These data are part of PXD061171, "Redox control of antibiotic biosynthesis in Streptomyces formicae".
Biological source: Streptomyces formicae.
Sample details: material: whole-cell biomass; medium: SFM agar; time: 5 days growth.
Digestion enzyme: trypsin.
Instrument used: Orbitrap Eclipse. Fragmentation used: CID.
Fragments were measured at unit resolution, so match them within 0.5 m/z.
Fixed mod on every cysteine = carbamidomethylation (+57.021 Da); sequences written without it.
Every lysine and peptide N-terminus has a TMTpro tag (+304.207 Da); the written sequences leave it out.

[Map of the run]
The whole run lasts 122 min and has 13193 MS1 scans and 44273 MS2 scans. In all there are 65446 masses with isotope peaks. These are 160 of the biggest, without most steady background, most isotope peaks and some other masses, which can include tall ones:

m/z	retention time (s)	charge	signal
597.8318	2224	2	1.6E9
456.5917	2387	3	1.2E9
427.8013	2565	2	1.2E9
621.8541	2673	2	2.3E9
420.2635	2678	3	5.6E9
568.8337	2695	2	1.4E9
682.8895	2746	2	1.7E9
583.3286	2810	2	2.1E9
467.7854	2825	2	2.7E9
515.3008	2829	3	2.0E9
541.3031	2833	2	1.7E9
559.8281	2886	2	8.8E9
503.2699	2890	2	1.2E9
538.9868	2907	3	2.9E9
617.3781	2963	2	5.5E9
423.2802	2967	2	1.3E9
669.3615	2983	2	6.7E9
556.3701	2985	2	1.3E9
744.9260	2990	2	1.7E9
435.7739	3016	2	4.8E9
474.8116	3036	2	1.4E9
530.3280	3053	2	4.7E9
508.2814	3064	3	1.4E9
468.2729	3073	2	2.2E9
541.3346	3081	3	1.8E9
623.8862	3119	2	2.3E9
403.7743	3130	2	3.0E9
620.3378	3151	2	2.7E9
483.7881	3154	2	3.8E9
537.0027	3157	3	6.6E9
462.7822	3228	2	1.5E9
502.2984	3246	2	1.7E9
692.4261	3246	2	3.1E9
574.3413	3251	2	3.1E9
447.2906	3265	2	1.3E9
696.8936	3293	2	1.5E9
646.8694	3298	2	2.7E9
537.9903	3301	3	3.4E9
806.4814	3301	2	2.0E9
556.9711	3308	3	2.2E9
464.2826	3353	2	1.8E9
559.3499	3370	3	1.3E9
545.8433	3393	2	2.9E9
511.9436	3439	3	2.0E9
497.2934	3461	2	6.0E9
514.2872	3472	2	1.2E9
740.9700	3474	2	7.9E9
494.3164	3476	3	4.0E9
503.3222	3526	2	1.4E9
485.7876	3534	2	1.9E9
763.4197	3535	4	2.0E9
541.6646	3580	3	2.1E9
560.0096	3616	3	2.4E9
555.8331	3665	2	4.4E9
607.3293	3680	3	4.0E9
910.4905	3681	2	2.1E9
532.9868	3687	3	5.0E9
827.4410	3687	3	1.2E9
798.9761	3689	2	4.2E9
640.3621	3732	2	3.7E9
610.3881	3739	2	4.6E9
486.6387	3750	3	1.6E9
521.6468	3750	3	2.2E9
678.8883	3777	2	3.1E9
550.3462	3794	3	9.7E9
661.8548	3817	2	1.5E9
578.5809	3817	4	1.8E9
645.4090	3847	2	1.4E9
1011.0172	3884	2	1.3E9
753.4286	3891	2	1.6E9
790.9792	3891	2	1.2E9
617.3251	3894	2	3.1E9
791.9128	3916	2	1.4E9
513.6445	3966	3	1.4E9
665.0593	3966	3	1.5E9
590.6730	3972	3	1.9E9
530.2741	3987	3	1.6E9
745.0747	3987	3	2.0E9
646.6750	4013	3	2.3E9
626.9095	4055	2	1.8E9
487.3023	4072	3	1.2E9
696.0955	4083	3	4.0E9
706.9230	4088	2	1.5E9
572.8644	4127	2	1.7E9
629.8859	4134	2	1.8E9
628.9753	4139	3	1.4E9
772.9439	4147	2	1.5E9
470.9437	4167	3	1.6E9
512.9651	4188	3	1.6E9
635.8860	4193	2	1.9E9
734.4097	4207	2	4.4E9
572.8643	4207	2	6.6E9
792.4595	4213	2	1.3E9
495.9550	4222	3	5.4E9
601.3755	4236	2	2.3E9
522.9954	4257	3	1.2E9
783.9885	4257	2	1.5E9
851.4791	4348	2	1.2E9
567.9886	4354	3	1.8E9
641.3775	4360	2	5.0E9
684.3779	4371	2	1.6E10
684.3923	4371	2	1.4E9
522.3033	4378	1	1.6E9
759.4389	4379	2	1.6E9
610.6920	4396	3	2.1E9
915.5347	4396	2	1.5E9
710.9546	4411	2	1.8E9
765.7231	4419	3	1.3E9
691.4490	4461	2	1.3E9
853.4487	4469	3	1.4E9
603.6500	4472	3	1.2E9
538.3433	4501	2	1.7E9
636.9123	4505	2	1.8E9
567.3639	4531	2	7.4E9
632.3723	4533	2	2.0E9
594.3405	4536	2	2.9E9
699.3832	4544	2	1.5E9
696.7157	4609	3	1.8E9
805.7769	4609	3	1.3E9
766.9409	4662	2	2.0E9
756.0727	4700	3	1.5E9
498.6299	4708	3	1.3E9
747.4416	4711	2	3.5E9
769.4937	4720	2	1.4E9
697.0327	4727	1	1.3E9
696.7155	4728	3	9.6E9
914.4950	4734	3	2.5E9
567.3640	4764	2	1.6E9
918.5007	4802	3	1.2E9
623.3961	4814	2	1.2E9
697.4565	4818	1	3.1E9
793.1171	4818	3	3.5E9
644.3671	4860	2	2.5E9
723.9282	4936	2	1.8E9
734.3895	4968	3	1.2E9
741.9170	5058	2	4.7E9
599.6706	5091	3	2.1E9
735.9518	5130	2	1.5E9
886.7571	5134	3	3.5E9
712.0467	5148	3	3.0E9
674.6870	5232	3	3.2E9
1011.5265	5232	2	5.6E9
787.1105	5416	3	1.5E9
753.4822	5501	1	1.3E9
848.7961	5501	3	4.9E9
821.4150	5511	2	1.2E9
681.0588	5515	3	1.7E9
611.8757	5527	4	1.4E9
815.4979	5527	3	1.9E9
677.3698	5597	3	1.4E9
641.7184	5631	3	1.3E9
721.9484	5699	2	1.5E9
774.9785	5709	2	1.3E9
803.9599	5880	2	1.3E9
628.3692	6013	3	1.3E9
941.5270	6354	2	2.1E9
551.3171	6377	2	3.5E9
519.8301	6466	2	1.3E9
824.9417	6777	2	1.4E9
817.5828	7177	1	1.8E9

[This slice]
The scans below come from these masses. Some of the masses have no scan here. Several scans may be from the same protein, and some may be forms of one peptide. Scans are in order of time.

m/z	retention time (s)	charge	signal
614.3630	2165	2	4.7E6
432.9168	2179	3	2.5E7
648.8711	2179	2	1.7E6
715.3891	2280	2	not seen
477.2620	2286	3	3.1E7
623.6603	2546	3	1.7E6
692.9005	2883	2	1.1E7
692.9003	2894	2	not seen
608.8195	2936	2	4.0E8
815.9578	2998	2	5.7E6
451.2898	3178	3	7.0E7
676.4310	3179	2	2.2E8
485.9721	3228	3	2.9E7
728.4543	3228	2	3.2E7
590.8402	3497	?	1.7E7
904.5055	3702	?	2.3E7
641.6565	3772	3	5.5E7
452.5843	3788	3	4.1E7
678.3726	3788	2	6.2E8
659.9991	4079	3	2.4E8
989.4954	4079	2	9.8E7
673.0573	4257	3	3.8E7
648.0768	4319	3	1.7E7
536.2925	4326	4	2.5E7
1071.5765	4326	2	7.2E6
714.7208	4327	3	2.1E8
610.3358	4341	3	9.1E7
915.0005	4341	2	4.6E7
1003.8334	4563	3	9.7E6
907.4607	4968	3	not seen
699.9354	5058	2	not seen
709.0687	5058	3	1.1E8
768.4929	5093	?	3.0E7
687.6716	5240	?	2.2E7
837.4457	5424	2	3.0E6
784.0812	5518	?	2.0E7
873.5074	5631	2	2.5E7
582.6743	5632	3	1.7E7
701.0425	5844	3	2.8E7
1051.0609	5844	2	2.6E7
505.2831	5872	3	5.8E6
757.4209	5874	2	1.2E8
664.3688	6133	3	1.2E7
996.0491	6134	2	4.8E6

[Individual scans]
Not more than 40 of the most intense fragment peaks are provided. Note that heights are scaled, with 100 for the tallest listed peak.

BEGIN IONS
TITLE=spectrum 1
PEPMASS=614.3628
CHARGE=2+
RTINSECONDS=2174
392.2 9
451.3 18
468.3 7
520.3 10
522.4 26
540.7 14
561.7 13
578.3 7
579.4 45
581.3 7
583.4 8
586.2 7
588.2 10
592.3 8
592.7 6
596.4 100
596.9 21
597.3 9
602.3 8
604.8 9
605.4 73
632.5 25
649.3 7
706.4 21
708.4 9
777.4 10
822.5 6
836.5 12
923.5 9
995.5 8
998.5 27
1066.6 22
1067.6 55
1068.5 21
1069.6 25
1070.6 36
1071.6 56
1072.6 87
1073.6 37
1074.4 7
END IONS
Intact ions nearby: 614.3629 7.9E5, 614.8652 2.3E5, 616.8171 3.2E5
Fragment annotation: y1 +K 451.3; y2 +A 522.4; y3 +G 579.4; y4 +E 708.4; y6 +GG 822.5; b3 +TGG 520.3; b4 +E 649.3; b5 +G 706.4; b6 +A 777.4; p-H2O^2 605.4
Top hit: TGGEGAK
Confidence: 0.85
Other possibilities: SGAGEAK [0.10]
Another sequence also explains some of the peaks.
Protein: Butyryl-CoA dehydrogenase (KY5_1171c, A0A291Q396)

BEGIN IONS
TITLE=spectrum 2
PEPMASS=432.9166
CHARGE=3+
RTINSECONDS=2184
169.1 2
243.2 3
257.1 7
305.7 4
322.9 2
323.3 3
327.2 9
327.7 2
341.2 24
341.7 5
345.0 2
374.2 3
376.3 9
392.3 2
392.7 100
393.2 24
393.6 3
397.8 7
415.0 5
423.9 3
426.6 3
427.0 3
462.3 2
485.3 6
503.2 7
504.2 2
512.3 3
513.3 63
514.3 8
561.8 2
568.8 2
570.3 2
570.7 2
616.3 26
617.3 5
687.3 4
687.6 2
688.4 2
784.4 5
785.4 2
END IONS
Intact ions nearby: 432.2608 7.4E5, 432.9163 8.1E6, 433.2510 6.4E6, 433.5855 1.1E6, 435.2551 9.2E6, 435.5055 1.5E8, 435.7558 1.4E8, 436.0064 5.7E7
Fragment annotation: y3 +QAR 374.2; y4 +E 503.2; y5 +L 616.3; y6 +A 687.3; y7 +P 784.4; y7^2 392.7; b1 +A 376.3; b2 +H 513.3; b2^2 257.1; b3^2 +P 305.7; b4^2 +A 341.2; b5^2 +L 397.8; b6^2 +E 462.3; y4 isotope 504.2; b2 isotope 514.3; y5 isotope 617.3; y7 isotope 785.4
Top hit: AHPALEQAR
Confidence: 0.99
Protein: Octaprenyl-diphosphate synthase (KY5_4728, A0A291QE10)

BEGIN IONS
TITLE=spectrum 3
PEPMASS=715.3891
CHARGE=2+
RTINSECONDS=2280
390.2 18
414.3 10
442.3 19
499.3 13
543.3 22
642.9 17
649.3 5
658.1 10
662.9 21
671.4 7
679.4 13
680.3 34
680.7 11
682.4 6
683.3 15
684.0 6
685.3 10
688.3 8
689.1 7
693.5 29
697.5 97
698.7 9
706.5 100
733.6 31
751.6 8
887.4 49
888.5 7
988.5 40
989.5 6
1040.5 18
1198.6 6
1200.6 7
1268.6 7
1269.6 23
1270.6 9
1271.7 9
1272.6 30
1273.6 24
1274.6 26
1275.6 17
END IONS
Fragment annotation: y4 390.2; y9 887.4; y10 +T 988.5; b1 +H 442.3; b2 +T 543.3; b7 1040.5; a1 414.3; p-H2O^2 706.5; y9 isotope 888.5; y10 isotope 989.5
Top hit: HTPLTGEAGSR
Confidence: 0.90
Protein: Acetate kinase (ackA, A0A291QG80)

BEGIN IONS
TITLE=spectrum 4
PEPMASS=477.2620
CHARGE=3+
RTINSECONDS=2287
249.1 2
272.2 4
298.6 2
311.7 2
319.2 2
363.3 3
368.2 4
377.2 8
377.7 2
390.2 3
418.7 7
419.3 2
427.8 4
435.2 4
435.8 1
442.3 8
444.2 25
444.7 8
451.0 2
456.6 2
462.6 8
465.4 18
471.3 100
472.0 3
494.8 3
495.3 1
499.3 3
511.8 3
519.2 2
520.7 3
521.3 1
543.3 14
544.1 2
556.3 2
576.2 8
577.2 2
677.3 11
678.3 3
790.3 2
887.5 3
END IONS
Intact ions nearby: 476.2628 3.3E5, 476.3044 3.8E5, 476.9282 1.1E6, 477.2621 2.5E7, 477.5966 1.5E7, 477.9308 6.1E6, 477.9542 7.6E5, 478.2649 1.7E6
Same neutral mass as scan 3, in a different charge state and at about the same time. The peaks in common include that scan's b1, b2, y4 and y9.
Fragment annotation: y3 +GSR 319.2; y4 +A 390.2; y5 +E 519.2; y6 +G 576.2; y7 +T 677.3; y8 +L 790.3; y9 +P 887.5; y9^2 444.2; y10^2 +T 494.8; b1 +H 442.3; b2 +T 543.3; b2^2 272.2; b4^2 +PL 377.2; b5^2 +T 427.8; b7^2 +GE 520.7; y9-H2O^2 435.2; b5-H2O^2 418.7; b7-H2O^2 511.8; p-H2O^3 471.3; b2 isotope 544.1; y6 isotope 577.2; y7 isotope 678.3
Top hit: HTPLTGEAGSR
Confidence: 0.99
Protein: Acetate kinase (ackA, A0A291QG80)

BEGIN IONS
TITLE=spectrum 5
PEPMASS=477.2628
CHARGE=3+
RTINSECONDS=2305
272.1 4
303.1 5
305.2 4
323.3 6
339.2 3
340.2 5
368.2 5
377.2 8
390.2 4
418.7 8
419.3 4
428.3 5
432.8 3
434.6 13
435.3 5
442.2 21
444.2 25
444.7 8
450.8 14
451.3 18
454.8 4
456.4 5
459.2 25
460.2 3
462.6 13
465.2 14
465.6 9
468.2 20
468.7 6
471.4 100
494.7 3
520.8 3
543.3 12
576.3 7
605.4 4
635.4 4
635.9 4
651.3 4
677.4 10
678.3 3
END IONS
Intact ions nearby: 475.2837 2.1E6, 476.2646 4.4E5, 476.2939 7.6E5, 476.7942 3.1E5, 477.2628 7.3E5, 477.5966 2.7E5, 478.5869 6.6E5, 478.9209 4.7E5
The same precursor as scan 4 and at about the same time. Recurring here: that scan's b1, b2, b7^2, y4, y6, y7 and y9^2.
Fragment annotation: y4 390.2; y6 +GE 576.3; y7 +T 677.4; y7^2 339.2; y9^2 +PL 444.2; b1 +H 442.2; b2 +T 543.3; b6^2 456.4; b7^2 +E 520.8; b5-H2O^2 418.7; p-H2O^3 471.4; y7 isotope 678.3
Top hit: HTPLTGEAGSR
Confidence: 0.98
Protein: Acetate kinase (ackA, A0A291QG80)

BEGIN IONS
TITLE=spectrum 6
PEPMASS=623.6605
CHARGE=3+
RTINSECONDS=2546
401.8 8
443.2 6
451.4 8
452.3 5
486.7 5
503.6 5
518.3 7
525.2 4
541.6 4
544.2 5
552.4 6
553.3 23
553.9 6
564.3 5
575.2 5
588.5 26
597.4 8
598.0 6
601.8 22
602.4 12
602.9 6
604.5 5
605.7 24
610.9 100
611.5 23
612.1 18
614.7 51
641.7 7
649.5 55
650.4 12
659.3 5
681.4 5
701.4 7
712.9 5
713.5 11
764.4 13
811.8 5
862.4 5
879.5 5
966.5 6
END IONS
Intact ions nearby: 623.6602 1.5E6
Fragment annotation: y1 +K 451.4; y2 +T 552.4; y3 +P 649.5; y4 +D 764.4; y5 +D 879.5; y6 +S 966.5; b3 +MGA 564.3; b4 +H 701.4; b5^2 +T 401.8; b8^2 +TSD 553.3; b9^2 +D 610.9; b10^2 +P 659.3; b9-H2O^2 601.8; y3 isotope 650.4
Top hit: MGAHTTSDDPTK
Confidence: 0.99
Protein: Pyruvate dehydrogenase E1 component alpha subunit (KY5_4133, A0A291QBR9)

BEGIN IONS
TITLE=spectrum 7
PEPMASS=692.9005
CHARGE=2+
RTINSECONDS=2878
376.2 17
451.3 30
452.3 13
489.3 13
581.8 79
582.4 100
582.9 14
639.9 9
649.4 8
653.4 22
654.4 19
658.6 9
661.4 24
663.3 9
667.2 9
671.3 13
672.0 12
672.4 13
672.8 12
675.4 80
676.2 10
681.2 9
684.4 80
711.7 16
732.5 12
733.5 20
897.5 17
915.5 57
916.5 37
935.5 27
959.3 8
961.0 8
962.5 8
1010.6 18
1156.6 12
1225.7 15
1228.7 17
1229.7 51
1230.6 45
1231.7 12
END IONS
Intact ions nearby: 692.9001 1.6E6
Fragment annotation: y1 +K 451.3; y3 +SD 653.4; b1 +A 376.2; b2 +I 489.3; b5 +GAD 732.5
Top hit: AIGADSDK
Confidence: 0.95
Protein: Zinc metalloproteinase / aureolysin (KY5_6977c, A0A291QKM1)

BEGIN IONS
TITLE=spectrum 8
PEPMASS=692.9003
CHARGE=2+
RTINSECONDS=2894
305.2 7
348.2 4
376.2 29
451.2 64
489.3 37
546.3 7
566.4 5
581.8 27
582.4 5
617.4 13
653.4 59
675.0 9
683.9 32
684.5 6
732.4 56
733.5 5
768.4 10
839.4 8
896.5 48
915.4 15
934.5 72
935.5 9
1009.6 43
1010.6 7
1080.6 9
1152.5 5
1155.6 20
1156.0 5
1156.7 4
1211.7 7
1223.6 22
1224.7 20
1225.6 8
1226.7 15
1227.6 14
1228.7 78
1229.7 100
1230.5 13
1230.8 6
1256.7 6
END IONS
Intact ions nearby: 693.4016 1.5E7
The same precursor as scan 7 and at about the same time. Shared peaks include that scan's b1, b2, b5, y1 and y3.
Fragment annotation: y1 +K 451.2; y2 +D 566.4; y3 +S 653.4; y4 +D 768.4; y5 +A 839.4; y6 +G 896.5; y7 +I 1009.6; b1 +A 376.2; b2 +I 489.3; b3 +G 546.3; b4 +A 617.4; b5 +D 732.4; b7 +SD 934.5; a1 348.2; p-H2O^2 683.9; b5 isotope 733.5; b7 isotope 935.5; y7 isotope 1010.6
Top hit: AIGADSDK
Confidence: 0.99
Protein: Zinc metalloproteinase / aureolysin (KY5_6977c, A0A291QKM1)

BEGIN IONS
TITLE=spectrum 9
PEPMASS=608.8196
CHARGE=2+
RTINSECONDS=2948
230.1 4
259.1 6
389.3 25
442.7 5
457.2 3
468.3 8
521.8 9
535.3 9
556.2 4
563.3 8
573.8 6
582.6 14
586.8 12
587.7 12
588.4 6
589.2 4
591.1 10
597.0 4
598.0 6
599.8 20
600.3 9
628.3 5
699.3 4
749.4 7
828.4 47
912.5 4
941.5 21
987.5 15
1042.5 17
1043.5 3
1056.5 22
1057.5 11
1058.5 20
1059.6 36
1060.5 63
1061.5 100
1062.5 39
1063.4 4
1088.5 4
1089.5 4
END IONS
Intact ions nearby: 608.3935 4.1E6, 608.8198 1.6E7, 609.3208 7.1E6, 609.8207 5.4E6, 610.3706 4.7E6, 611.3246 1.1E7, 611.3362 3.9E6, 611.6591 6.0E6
Fragment annotation: y3 +ITR 389.3; y6 +CAE 749.4; b1 +Y 468.3; b2 +C 628.3; b3 +A 699.3; b4 +E 828.4; b5 +I 941.5; b6 +T 1042.5; y2-NH3 259.1; p-H2O^2 599.8; b6 isotope 1043.5
Top hit: YCAEITR
Confidence: 0.99
Protein: Putative lyase (KY5_8116, A0A291QNL3)

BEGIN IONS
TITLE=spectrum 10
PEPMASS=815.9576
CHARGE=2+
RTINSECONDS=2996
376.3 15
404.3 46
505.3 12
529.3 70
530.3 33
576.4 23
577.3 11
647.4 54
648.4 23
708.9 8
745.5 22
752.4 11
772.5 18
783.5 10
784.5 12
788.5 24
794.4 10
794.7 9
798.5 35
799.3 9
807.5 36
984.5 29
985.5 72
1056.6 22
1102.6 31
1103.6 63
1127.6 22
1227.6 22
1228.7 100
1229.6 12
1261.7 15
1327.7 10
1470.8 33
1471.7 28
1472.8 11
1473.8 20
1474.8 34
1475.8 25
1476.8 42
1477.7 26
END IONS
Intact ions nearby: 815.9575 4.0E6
Fragment annotation: y5 529.3; y10 984.5; y13 +TAA 1227.6; b1 +V 404.3; b2 +T 505.3; b3 +A 576.4; b4 +A 647.4; b9 1102.6; a1 376.3; y5 isotope 530.3; b3 isotope 577.3; b4 isotope 648.4
Top hit: VTAAPATADSAPVR
Confidence: 0.80
Other possibilities: something else [0.20]
Protein: Alpha-glucosidase (KY5_2226, A0A291Q728), if the peptide is right

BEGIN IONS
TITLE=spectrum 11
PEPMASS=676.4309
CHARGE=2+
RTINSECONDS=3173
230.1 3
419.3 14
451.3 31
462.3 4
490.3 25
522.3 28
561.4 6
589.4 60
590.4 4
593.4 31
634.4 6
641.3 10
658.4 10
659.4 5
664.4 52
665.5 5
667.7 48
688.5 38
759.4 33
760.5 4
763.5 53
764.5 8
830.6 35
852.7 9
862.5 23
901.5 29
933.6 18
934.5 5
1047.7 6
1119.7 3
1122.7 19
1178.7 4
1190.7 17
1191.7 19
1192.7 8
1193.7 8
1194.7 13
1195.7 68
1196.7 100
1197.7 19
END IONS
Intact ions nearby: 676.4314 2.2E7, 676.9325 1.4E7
Fragment annotation: y1 +K 451.3; y2 +A 522.3; y3 +A 593.4; y4 +A 664.4; y5 +V 763.5; y6 +V 862.5; y7 +A 933.6; b1 +N 419.3; b2 +A 490.3; b3 +V 589.4; b4 +V 688.5; b5 +A 759.4; b6 +A 830.6; b7 +A 901.5; a2 462.3; a3 561.4; p-H2O^2 667.7; b3 isotope 590.4; y4 isotope 665.5; b5 isotope 760.5; y5 isotope 764.5; y7 isotope 934.5
Top hit: NAVVAAAK
Confidence: 0.99
Protein: Zinc metalloproteinase / aureolysin (KY5_6977c, A0A291QKM1)

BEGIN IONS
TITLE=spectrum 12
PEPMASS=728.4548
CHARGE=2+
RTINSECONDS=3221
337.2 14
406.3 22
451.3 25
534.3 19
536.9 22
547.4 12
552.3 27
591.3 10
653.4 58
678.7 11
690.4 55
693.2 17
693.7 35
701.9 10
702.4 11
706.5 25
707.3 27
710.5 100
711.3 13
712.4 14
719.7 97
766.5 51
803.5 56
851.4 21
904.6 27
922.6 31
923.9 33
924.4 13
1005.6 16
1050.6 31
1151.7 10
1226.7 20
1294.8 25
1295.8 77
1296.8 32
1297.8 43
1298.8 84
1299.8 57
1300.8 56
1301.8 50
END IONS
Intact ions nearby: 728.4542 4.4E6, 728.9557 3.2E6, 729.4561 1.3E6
Fragment annotation: y1 +K 451.3; y2 +T 552.3; y3 +T 653.4; y4 +I 766.5; y6 +GV 922.6; y7 +Q 1050.6; b1 +T 406.3; b2 +Q 534.3; b3 +G 591.3; b4 +V 690.4; b5 +I 803.5; b6 +T 904.6; b7 +T 1005.6; p-H2O^2 719.7
Top hit: TQGVITTK
Confidence: 0.99
Protein: 4-hydroxy-tetrahydrodipicolinate synthase (dapA, A0A291QGG1)

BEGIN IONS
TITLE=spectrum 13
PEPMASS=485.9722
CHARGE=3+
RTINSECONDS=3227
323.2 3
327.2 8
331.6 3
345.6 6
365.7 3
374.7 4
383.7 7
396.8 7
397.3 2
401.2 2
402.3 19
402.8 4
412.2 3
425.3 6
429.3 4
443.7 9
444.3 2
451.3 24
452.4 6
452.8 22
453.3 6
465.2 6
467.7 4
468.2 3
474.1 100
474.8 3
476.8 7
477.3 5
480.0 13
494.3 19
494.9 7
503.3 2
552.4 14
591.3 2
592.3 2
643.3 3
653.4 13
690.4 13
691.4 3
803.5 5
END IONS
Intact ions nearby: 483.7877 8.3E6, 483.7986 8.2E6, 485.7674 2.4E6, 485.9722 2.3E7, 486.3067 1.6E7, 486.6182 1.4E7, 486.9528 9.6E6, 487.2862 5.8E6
The same neutral mass as scan 12, in a different charge state and at about the same time. Shared peaks include that scan's b3, b4, b5, y1, y2 and y3.
Fragment annotation: y1 +K 451.3; y2 +T 552.4; y3 +T 653.4; b3 +TQG 591.3; b4 +V 690.4; b5 +I 803.5; b5^2 402.3; b7^2 +TT 503.3; b6-H2O^2 443.7; b7-H2O^2 494.3; b6^2 or y6-H2O^2 452.8; p-H2O^3 480.0; y1 isotope 452.4; b4 isotope 691.4
Top hit: TQGVITTK
Confidence: 0.99
Protein: 4-hydroxy-tetrahydrodipicolinate synthase (dapA, A0A291QGG1)

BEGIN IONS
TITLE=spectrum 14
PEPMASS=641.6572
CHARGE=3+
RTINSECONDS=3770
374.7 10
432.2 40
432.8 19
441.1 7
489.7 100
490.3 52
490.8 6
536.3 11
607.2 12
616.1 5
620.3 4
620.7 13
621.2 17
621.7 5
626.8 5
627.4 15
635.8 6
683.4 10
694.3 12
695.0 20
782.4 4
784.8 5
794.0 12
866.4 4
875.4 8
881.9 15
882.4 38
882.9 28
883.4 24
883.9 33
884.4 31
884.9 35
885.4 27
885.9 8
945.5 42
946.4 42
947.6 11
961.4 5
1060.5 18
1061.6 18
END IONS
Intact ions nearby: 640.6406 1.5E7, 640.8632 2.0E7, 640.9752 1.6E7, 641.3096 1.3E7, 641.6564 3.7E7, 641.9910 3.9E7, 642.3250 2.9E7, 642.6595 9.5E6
Fragment annotation: y4 536.3; y5 +F 683.4; y6 +V 782.4; y7 +Y 945.5; y8 +D 1060.5; b4^2 374.7; b5^2 +D 432.2; b6^2 +D 489.7; b8^2 +YV 621.2; b9^2 +F 694.3; b6-NH3 961.4; p-H2O^3 635.8
Top hit: ATRDDDYVFPTYR
Confidence: 0.99
Protein: Pyruvate dehydrogenase E1 component alpha subunit (KY5_4133, A0A291QBR9)

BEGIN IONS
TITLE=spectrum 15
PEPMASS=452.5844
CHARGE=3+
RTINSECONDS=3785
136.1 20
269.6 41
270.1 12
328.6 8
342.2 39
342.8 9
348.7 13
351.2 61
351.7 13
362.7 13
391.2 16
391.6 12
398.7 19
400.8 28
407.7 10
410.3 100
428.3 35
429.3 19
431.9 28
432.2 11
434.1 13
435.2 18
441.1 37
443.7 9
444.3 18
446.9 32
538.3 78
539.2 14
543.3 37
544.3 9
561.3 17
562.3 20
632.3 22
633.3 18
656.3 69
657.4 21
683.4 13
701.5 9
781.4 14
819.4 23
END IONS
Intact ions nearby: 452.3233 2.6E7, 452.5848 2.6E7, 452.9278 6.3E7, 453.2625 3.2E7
Fragment annotation: y4 428.3; y6 +GF 632.3; y7^2 +Y 398.7; b3 +AQG 561.3; b5 +YG 781.4; b5^2 391.2; y4-H2O 410.3; b3-H2O 543.3; p-H2O^3 446.9; imm(Y) 136.1; b3-H2O isotope 544.3
Top hit: AQGYGFPGVR
Confidence: 0.90
Protein: Pyruvate dehydrogenase E1 component alpha subunit (KY5_4133, A0A291QBR9)

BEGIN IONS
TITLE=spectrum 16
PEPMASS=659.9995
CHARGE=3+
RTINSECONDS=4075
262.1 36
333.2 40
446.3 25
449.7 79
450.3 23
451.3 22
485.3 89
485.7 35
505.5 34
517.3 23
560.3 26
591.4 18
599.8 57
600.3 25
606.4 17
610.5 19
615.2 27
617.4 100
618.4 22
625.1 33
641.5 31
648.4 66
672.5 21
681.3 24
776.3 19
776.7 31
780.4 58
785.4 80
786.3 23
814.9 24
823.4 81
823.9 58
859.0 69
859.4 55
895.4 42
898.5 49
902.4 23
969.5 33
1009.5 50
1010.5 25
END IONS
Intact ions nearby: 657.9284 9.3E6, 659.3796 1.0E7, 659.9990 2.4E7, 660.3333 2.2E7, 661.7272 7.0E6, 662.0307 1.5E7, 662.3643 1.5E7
Fragment annotation: y2 +SR 262.1; y3 +A 333.2; y4 +L 446.3; y5 +N 560.3; y6 +G 617.4; y7 +Y 780.4; y8 +D 895.4; y9 +N 1009.5; y9^2 505.5; b4 785.4; b5 +L 898.5; b6 +A 969.5; b8^2 +ND 599.8; b9^2 +Y 681.3; b12^2 +GNL 823.4; b13^2 +A 859.0; b14^2 +S 902.4; b9-H2O^2 672.5; b12-H2O^2 or b12-NH3^2 814.9; y6 isotope 618.4; b4 isotope 786.3; y9 isotope 1010.5
Top hit: YTSELANDYGNLASR
Confidence: 0.99
Protein: Methionine--tRNA ligase (metG, A0A291QCJ5)

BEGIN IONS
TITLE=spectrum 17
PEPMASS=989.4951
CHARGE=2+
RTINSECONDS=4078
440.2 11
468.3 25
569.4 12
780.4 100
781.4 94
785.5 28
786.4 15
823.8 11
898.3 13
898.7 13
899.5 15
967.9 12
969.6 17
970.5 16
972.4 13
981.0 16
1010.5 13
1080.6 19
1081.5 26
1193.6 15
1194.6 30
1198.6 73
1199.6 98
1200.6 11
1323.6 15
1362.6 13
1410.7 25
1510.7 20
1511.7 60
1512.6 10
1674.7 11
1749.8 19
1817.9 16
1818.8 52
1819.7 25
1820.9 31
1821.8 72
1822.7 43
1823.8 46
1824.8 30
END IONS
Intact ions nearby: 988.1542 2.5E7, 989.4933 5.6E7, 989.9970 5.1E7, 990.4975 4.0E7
Same neutral mass as scan 16, at another charge and at about the same time. Shared peaks include that scan's b4, b6 and y7.
Fragment annotation: y7 780.4; y10 +AND 1080.6; y11 +L 1193.6; y14 +TSE 1510.7; b1 +Y 468.3; b2 +T 569.4; b4 +SE 785.5; b6 +LA 969.6; b8 +ND 1198.6; a1 440.2; b4 isotope 786.4
Top hit: YTSELANDYGNLASR
Confidence: 0.90
Protein: Methionine--tRNA ligase (metG, A0A291QCJ5)

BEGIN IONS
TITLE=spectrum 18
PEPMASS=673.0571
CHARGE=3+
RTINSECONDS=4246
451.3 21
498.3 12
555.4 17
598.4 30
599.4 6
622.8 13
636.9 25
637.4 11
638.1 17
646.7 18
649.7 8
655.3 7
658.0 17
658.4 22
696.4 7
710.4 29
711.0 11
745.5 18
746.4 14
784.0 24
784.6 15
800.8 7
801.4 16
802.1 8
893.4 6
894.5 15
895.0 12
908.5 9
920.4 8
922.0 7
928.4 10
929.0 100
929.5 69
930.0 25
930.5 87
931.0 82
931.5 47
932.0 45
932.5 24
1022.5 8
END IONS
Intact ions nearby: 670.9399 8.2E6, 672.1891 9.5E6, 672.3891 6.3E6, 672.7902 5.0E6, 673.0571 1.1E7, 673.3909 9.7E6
Fragment annotation: y1 +K 451.3; y2 +F 598.4; y3 +F 745.5; y4 +Y 908.5; y5 +N 1022.5; b3^2 +KEE 498.3; b4^2 +N 555.4; b5^2 +Y 636.9; b6^2 +F 710.4; b7^2 +F 784.0; y2 isotope 599.4
Top hit: KEENYFFK
Confidence: 0.99
Protein: Methionine--tRNA ligase (metG, A0A291QCJ5)

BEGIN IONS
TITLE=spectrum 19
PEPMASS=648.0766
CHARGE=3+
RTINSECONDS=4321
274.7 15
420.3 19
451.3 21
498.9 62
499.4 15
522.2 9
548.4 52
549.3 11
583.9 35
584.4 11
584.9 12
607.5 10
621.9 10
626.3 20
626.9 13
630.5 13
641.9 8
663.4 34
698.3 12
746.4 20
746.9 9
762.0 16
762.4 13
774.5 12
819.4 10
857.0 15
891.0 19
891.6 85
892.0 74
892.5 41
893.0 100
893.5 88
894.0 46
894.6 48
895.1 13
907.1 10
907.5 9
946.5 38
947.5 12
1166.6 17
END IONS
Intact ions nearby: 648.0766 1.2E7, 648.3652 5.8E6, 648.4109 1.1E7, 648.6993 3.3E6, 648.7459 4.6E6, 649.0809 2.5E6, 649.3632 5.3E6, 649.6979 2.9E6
Fragment annotation: y1 +K 451.3; y3^2 +LK 498.9; y7^2 698.3; y8^2 +Q 762.0; b1 +D 420.3; b2 +Q 548.4; b2^2 274.7; b4 +IL 774.5; b6 +GD 946.5; b8^2 +LK 746.4; b2 isotope 549.3; b6 isotope 947.5
Top hit: DQILGDLKK
Confidence: 0.99
Protein: Cell division protein FtsX (KY5_3128c, A0A291Q9F0)

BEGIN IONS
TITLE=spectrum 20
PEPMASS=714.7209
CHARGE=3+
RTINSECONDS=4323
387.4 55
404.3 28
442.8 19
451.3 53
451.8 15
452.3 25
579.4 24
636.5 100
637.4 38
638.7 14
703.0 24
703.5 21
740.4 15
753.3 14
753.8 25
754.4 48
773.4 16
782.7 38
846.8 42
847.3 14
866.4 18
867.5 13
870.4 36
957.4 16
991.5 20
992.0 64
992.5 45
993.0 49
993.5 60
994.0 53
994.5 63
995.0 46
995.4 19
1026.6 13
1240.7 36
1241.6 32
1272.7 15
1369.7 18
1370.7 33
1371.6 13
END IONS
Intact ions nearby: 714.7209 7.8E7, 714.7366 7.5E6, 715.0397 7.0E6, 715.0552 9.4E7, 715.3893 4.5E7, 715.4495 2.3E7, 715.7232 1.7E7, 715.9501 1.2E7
Fragment annotation: y1 +K 451.3; y2 +Q 579.4; y3 +G 636.5; y4 +H 773.4; y4^2 387.4; y5^2 +E 451.8; y9^2 638.7; y12^2 +WYL 870.4; b1 +V 404.3; b3 +WY 753.3; b4 +L 866.4; b8 1240.7; b9 +E 1369.7; b10^2 +H 753.8; b11^2 +G 782.7; b12^2 +Q 846.8; y3 isotope 637.4; b8 isotope 1241.6
Top hit: VWYLTGTDEHGQK
Confidence: 0.99
Protein: Methionine--tRNA ligase (metG, A0A291QCJ5)

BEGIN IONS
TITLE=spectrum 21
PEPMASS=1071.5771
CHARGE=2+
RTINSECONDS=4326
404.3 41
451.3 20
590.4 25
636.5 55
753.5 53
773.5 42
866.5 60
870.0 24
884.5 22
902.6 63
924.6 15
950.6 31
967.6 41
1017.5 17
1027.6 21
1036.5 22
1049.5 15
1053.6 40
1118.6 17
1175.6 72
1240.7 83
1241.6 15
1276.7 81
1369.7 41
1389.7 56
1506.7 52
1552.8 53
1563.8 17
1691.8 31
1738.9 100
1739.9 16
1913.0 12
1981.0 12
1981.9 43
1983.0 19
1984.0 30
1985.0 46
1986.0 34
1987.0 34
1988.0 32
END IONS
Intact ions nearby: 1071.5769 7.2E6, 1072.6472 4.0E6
Same neutral mass as scan 20, at another charge and at about the same time. Shared peaks include scan 20's b3, b4, b8, b9, y1, y3, y4 and y12^2.
Fragment annotation: y1 +K 451.3; y3 +GQ 636.5; y4 +H 773.5; y5 +E 902.6; y6 +D 1017.5; y7 +T 1118.6; y8 +G 1175.6; y9 +T 1276.7; y10 +L 1389.7; y11 +Y 1552.8; y12 +W 1738.9; y12^2 870.0; b1 +V 404.3; b2 +W 590.4; b3 +Y 753.5; b4 +L 866.5; b5 +T 967.6; b8 +GTD 1240.7; b9 +E 1369.7; b10 +H 1506.7; b11 +G 1563.8; b12 +Q 1691.8; y5-H2O 884.5; b8 isotope 1241.6; y12 isotope 1739.9
Top hit: VWYLTGTDEHGQK
Confidence: 0.99
Protein: Methionine--tRNA ligase (metG, A0A291QCJ5)

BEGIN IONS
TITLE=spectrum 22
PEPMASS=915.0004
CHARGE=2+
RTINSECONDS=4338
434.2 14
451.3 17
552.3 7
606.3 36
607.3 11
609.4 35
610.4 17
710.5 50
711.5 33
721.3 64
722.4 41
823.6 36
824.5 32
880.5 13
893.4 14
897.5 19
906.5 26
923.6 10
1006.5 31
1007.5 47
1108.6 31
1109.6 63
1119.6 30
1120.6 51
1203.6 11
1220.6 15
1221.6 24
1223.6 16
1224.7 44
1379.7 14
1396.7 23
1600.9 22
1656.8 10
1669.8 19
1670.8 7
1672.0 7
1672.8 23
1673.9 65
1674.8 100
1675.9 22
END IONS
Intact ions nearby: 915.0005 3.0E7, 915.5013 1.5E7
Fragment annotation: y1 +K 451.3; y2 +T 552.3; y3 +G 609.4; y4 +T 710.5; y5 +I 823.6; y7 +WV 1108.6; y8 +D 1223.6; b1 +E 434.2; b3 +GD 606.3; b4 +D 721.3; b6 +WV 1006.5; b7 +I 1119.6; b8 +T 1220.6; b8-NH3 1203.6; b3 isotope 607.3; y3 isotope 610.4
Top hit: EGDDWVITGTK
Confidence: 0.99
Protein: Butyryl-CoA dehydrogenase (KY5_1171c, A0A291Q396)

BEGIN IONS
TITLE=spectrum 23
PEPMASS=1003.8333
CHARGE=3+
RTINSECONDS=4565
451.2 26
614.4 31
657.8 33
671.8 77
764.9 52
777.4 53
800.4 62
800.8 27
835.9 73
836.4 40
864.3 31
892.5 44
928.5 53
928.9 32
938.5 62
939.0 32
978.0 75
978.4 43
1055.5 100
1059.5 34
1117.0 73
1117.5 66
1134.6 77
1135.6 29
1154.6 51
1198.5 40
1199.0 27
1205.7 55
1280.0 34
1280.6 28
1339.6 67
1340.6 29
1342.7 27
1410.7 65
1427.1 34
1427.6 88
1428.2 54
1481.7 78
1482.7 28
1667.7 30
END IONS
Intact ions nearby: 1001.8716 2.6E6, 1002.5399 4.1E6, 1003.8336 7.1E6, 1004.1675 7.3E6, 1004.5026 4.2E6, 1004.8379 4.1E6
Fragment annotation: y1 +K 451.2; y2 +Y 614.4; y3 +Y 777.4; y4 +D 892.5; y5 +Y 1055.5; y6 +V 1154.6; y8 +GQ 1339.6; y9 +A 1410.7; y10 +A 1481.7; y11 +W 1667.7; y13^2 +AH 938.5; b9 1134.6; b10 +A 1205.7; b11 +H 1342.7; b11^2 671.8; b12^2 +W 764.9; b13^2 +A 800.4; b14^2 +A 835.9; b16^2 +GQ 928.5; b17^2 +V 978.0; b18^2 +Y 1059.5; b19^2 +D 1117.0; b20^2 +Y 1198.5; b21^2 +Y 1280.0; b15^2 or y21^3 864.3; b9 isotope 1135.6; y8 isotope 1340.6; y10 isotope 1482.7
Top hit: DATEAGAVDAHWAAGQVYDYYK
Confidence: 0.99
Protein: Zinc metalloproteinase / aureolysin (KY5_6977c, A0A291QKM1)

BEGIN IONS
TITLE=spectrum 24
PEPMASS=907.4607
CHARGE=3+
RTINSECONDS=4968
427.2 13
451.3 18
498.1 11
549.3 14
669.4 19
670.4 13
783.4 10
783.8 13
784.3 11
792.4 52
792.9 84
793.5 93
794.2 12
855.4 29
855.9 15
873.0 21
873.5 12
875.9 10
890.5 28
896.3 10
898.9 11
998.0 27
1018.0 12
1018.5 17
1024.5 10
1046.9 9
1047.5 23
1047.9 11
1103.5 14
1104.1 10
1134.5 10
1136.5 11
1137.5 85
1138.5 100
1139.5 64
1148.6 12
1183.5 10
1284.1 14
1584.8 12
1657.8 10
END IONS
Fragment annotation: y1 +K 451.3; y3 +FA 669.4; y12^2 792.9; b6 1024.5; b7 +I 1137.5; y12-H2O^2 783.4
Top hit: DTECVDIPGGPQTETFFAK
Confidence: 0.60
Other possibilities: something else [0.40]
Protein: Putative esterase (KY5_4460, A0A291QD22), if the peptide is right

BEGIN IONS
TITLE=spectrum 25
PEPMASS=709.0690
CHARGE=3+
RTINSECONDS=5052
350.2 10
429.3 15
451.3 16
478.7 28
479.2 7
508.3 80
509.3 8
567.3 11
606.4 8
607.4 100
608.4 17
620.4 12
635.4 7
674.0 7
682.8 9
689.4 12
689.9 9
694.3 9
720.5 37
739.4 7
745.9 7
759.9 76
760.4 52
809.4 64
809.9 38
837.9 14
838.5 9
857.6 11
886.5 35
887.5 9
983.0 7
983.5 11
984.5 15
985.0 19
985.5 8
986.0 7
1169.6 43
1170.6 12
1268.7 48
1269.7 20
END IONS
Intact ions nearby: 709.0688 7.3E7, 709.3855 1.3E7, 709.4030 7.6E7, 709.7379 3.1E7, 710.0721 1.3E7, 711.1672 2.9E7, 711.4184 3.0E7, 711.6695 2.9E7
Fragment annotation: y1 +K 451.3; y2 +G 508.3; y3 +V 607.4; y4 +L 720.5; y5 +H 857.6; y5^2 429.3; y6^2 +V 478.7; b2 +FD 567.3; b4 +AT 739.4; b5 +F 886.5; b6 +P 983.5; b8 +AD 1169.6; b9 +V 1268.7; b11^2 +HL 759.9; b12^2 +V 809.4; y9^2 or b3-H2O 620.4; y10^2 or b10-H2O^2 694.3; b13^2 or y13^2 837.9; y2 isotope 509.3; y3 isotope 608.4; b5 isotope 887.5; b8 isotope 1170.6; b9 isotope 1269.7
Top hit: FDATFPADVHLVGK
Confidence: 0.99
Protein: Methionine--tRNA ligase (metG, A0A291QCJ5)

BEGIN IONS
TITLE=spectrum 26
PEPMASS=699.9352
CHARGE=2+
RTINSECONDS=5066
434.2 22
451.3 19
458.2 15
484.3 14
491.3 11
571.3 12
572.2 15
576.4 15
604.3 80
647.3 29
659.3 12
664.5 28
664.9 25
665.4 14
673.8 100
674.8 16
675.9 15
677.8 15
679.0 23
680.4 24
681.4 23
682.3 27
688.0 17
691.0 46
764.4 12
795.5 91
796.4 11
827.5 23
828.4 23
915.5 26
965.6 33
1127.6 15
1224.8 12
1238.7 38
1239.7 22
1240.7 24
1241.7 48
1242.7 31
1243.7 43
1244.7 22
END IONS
Fragment annotation: y4 484.3; y7 +PTL 795.5; y9 +GI 965.6; b1 +E 434.2; b2 +G 491.3; b3 +I 604.3; b6 +PTL 915.5; b9 +PVL 1224.8; y6-H2O 680.4; a3 576.4; p-H2O^2 691.0; y7 isotope 796.4
Top hit: EGIPTLPVLR
Confidence: 0.99
Protein: Octaprenyl-diphosphate synthase (KY5_4728, A0A291QE10)

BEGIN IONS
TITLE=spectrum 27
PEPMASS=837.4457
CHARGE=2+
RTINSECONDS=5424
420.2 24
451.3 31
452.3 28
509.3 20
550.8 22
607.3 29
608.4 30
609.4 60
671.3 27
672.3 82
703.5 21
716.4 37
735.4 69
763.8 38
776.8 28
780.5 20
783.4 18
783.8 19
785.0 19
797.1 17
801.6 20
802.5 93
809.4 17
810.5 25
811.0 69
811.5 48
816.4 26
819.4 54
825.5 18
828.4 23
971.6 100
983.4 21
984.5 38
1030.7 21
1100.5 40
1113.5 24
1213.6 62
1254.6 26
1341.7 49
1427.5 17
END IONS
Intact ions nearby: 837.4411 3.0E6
Fragment annotation: y6 802.5; y11 1254.6; b1 +D 420.2; b7 971.6; b8 +E 1100.5; b9 +L 1213.6; b10 +Q 1341.7; p-H2O^2 828.4
Top hit: DPAGNLVELQQW
Confidence: 0.99
Protein: Putative lyase (KY5_8116, A0A291QNL3)

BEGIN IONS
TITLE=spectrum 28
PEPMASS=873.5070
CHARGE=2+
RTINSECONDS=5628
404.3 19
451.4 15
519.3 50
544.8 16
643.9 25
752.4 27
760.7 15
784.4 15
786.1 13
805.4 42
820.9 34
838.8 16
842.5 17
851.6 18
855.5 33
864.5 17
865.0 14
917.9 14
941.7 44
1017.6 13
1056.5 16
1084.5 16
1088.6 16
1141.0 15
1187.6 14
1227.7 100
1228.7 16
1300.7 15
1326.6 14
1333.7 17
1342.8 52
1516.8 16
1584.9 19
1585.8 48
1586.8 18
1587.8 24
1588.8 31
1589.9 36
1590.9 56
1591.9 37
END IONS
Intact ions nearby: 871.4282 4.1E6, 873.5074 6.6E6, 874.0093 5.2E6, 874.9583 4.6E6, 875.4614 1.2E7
Fragment annotation: y8 842.5; y9 +V 941.7; y10 +D 1056.5; y12 +GN 1227.7; y13 +D 1342.8; b1 +V 404.3; b2 +D 519.3; b5 +GND 805.4; b7 +VL 1017.6; b8 +A 1088.6; b9 +V 1187.6; b10 +L 1300.7; p-H2O^2 864.5; y12 isotope 1228.7
Top hit: VDGNDVLAVLAVTR
Confidence: 0.99
Protein: Pyruvate dehydrogenase E1 component alpha subunit (KY5_4133, A0A291QBR9)

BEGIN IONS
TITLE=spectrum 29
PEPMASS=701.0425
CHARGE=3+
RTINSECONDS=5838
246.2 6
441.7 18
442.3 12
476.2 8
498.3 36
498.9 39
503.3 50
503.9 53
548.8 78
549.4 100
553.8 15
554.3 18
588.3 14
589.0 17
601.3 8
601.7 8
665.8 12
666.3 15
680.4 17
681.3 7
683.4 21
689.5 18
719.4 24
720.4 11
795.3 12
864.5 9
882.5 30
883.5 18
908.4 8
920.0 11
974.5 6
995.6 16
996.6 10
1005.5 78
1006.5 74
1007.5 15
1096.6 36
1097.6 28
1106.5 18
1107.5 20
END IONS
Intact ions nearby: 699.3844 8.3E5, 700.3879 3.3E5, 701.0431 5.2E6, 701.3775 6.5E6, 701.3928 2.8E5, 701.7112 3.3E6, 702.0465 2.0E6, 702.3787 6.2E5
Fragment annotation: y2 +AR 246.2; y4 +TE 476.2; y6 +GF 680.4; y7 +D 795.3; y8 +L 908.4; y9 +P 1005.5; y9^2 503.3; y10 +T 1106.5; y10^2 553.8; b4 719.4; b5 +Y 882.5; b5^2 441.7; b6 +L 995.6; b6^2 498.3; b7 +T 1096.6; y11-H2O^2 601.3; b8-H2O^2 588.3; y6 isotope 681.3; b4 isotope 720.4; b5 isotope 883.5; b6 isotope 996.6; b7 isotope 1097.6
Top hit: ALTEYLTPLDGFTEAR
Confidence: 0.99
Protein: Zinc metalloproteinase / aureolysin (KY5_6977c, A0A291QKM1)

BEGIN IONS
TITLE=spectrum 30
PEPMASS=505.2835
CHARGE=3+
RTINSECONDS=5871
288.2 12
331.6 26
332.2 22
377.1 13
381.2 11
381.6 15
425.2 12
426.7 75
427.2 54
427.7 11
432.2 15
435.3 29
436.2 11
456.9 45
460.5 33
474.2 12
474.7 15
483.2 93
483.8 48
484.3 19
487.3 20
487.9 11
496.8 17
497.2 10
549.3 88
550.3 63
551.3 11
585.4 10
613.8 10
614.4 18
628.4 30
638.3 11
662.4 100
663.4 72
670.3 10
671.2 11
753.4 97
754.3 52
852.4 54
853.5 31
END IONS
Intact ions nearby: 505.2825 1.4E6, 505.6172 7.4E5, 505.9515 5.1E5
Fragment annotation: y2 +LR 288.2; y3 +F 435.3; y4 +N 549.3; y5 +I 662.4; y5^2 331.6; y6^2 +V 381.2; b3 +FDA 638.3; b4 +D 753.4; b5 +V 852.4; b5^2 426.7; b6^2 +I 483.2; b8^2 +NF 613.8; b9^2 +L 670.3; y8^2 or b6-H2O^2 474.2; y3 isotope 436.2; b4 isotope 754.3; b5 isotope 853.5
Top hit: FDADVINFLR
Confidence: 0.99
Protein: Nicotinate phosphoribosyltransferase (KY5_3057, A0A291Q9B2)

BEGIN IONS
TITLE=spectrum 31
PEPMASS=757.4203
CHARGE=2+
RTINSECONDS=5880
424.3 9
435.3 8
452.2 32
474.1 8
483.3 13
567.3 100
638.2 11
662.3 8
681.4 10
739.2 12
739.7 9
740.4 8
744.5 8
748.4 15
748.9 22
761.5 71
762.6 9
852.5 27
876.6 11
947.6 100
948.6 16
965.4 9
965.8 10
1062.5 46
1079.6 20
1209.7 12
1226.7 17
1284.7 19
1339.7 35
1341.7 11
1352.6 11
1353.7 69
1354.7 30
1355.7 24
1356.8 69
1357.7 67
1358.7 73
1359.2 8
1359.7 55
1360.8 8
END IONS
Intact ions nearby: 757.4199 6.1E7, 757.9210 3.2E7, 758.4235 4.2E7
Same neutral mass as scan 30, in a different charge state and at about the same time. The peaks in common include scan 30's b5, y3 and y5.
Fragment annotation: y3 +FLR 435.3; y5 +IN 662.3; y6 +V 761.5; y7 +D 876.6; y8 +A 947.6; y9 +D 1062.5; b1 +F 452.2; b2 +D 567.3; b5 +ADV 852.5; b7 +IN 1079.6; b8 +F 1226.7; b9 +L 1339.7; y6-NH3 744.5; b8-NH3 1209.7; a1 424.3; p-H2O^2 748.4; y6 isotope 762.6; y8 isotope 948.6
Top hit: FDADVINFLR
Confidence: 0.99
Protein: Nicotinate phosphoribosyltransferase (KY5_3057, A0A291Q9B2)

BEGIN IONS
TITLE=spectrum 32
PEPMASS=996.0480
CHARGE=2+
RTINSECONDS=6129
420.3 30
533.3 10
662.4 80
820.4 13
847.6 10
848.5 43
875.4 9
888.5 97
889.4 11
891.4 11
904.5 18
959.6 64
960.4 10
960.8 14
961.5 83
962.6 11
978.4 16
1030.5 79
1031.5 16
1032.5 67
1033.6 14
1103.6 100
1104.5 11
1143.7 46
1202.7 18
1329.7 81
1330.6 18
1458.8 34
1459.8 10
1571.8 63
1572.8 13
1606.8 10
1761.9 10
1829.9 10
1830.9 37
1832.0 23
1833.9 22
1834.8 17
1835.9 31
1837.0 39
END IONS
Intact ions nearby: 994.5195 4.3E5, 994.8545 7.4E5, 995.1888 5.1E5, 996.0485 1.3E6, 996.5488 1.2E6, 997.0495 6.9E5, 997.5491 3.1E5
Fragment annotation: y8 888.5; y9 +A 959.6; y10 +A 1030.5; y11 +L 1143.7; y12 +W 1329.7; y13 +E 1458.8; y14 +I 1571.8; b1 +D 420.3; b2 +I 533.3; b4 +EW 848.5; b5 +L 961.5; b6 +A 1032.5; b7 +A 1103.6; a4 820.4; y6 or b3 662.4; y8 isotope 889.4; y9 isotope 960.4; b5 isotope 962.6; y10 isotope 1031.5; b6 isotope 1033.6; b7 isotope 1104.5; y12 isotope 1330.6; y13 isotope 1459.8; y14 isotope 1572.8
Top hit: DIEWLAAPEGVLAFR
Confidence: 0.99
Protein: Alpha-glucosidase (KY5_2226, A0A291Q728)

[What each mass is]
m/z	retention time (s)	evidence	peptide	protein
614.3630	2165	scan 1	TGGEGAK	Butyryl-CoA dehydrogenase (A0A291Q396)
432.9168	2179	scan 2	AHPALEQAR	Octaprenyl-diphosphate synthase (A0A291QE10)
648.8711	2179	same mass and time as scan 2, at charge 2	AHPALEQAR	Octaprenyl-diphosphate synthase (A0A291QE10)
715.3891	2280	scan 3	HTPLTGEAGSR	ackA
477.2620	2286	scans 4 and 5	HTPLTGEAGSR	ackA
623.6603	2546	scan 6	MGAHTTSDDPTK	Pyruvate dehydrogenase E1 component alpha subunit (A0A291QBR9)
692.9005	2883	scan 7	AIGADSDK	Zinc metalloproteinase / aureolysin (A0A291QKM1)
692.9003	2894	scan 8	AIGADSDK	Zinc metalloproteinase / aureolysin (A0A291QKM1)
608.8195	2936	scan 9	YCAEITR	Putative lyase (A0A291QNL3)
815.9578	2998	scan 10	VTAAPATADSAPVR (uncertain)	Alpha-glucosidase (A0A291Q728), if the peptide is right
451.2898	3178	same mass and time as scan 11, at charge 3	NAVVAAAK	Zinc metalloproteinase / aureolysin (A0A291QKM1)
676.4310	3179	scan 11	NAVVAAAK	Zinc metalloproteinase / aureolysin (A0A291QKM1)
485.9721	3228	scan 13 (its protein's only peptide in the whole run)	TQGVITTK	dapA (rests on one peptide)
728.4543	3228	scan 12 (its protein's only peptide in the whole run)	TQGVITTK	dapA (rests on one peptide)
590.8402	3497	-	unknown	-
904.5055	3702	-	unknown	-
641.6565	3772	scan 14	ATRDDDYVFPTYR	Pyruvate dehydrogenase E1 component alpha subunit (A0A291QBR9)
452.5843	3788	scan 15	AQGYGFPGVR	Pyruvate dehydrogenase E1 component alpha subunit (A0A291QBR9)
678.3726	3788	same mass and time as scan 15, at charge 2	AQGYGFPGVR	Pyruvate dehydrogenase E1 component alpha subunit (A0A291QBR9)
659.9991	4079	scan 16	YTSELANDYGNLASR	metG
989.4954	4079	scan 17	YTSELANDYGNLASR	metG
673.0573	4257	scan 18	KEENYFFK	metG
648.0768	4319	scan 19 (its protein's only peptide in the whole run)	DQILGDLKK	Cell division protein FtsX (A0A291Q9F0) (rests on one peptide)
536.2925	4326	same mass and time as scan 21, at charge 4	VWYLTGTDEHGQK	metG
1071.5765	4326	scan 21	VWYLTGTDEHGQK	metG
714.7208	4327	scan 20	VWYLTGTDEHGQK	metG
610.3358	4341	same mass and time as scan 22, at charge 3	EGDDWVITGTK	Butyryl-CoA dehydrogenase (A0A291Q396)
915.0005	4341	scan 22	EGDDWVITGTK	Butyryl-CoA dehydrogenase (A0A291Q396)
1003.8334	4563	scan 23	DATEAGAVDAHWAAGQVYDYYK	Zinc metalloproteinase / aureolysin (A0A291QKM1)
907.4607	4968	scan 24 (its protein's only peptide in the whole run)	DTECVDIPGGPQTETFFAK (uncertain)	Putative esterase (A0A291QD22), if the peptide is right (rests on one peptide)
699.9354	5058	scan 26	EGIPTLPVLR	Octaprenyl-diphosphate synthase (A0A291QE10)
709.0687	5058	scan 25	FDATFPADVHLVGK	metG
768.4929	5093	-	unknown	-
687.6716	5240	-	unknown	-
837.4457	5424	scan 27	DPAGNLVELQQW	Putative lyase (A0A291QNL3)
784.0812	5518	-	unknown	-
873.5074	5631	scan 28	VDGNDVLAVLAVTR	Pyruvate dehydrogenase E1 component alpha subunit (A0A291QBR9)
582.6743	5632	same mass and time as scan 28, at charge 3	VDGNDVLAVLAVTR	Pyruvate dehydrogenase E1 component alpha subunit (A0A291QBR9)
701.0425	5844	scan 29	ALTEYLTPLDGFTEAR	Zinc metalloproteinase / aureolysin (A0A291QKM1)
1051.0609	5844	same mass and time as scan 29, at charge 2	ALTEYLTPLDGFTEAR	Zinc metalloproteinase / aureolysin (A0A291QKM1)
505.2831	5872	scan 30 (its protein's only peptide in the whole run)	FDADVINFLR	Nicotinate phosphoribosyltransferase (A0A291Q9B2) (rests on one peptide)
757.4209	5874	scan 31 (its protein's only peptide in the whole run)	FDADVINFLR	Nicotinate phosphoribosyltransferase (A0A291Q9B2) (rests on one peptide)
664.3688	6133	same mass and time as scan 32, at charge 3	DIEWLAAPEGVLAFR	Alpha-glucosidase (A0A291Q728)
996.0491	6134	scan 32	DIEWLAAPEGVLAFR	Alpha-glucosidase (A0A291Q728)

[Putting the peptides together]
- Scans 1 and 22: 2 peptides of Butyryl-CoA dehydrogenase (KY5_1171c, A0A291Q396). These scans cover residues 152-162 and 180-186 of its 390 residues.
- Scans 2 and 26: 2 peptides of Octaprenyl-diphosphate synthase (KY5_4728, A0A291QE10). These scans cover residues 242-251 and 290-298 of its 336 residues.
- Scans 6, 14, 15 and 28: 4 peptides of Pyruvate dehydrogenase E1 component alpha subunit (KY5_4133, A0A291QBR9). These scans cover residues 110-122, 241-264 and 286-297 of its 392 residues.
- Scans 7, 8, 11, 23 and 29: 4 peptides of Zinc metalloproteinase / aureolysin (KY5_6977c, A0A291QKM1). These scans cover residues 371-392, 571-594 and 622-629 of its 951 residues.
- Scans 9 and 27: 2 peptides of Putative lyase (KY5_8116, A0A291QNL3). These scans cover residues 85-91 and 114-125 of its 130 residues.
- Scans 16, 17, 18, 20, 21 and 25: 4 peptides of Methionine--tRNA ligase (metG, A0A291QCJ5). These scans cover residues 56-68, 174-181, 264-277 and 362-376 of its 540 residues.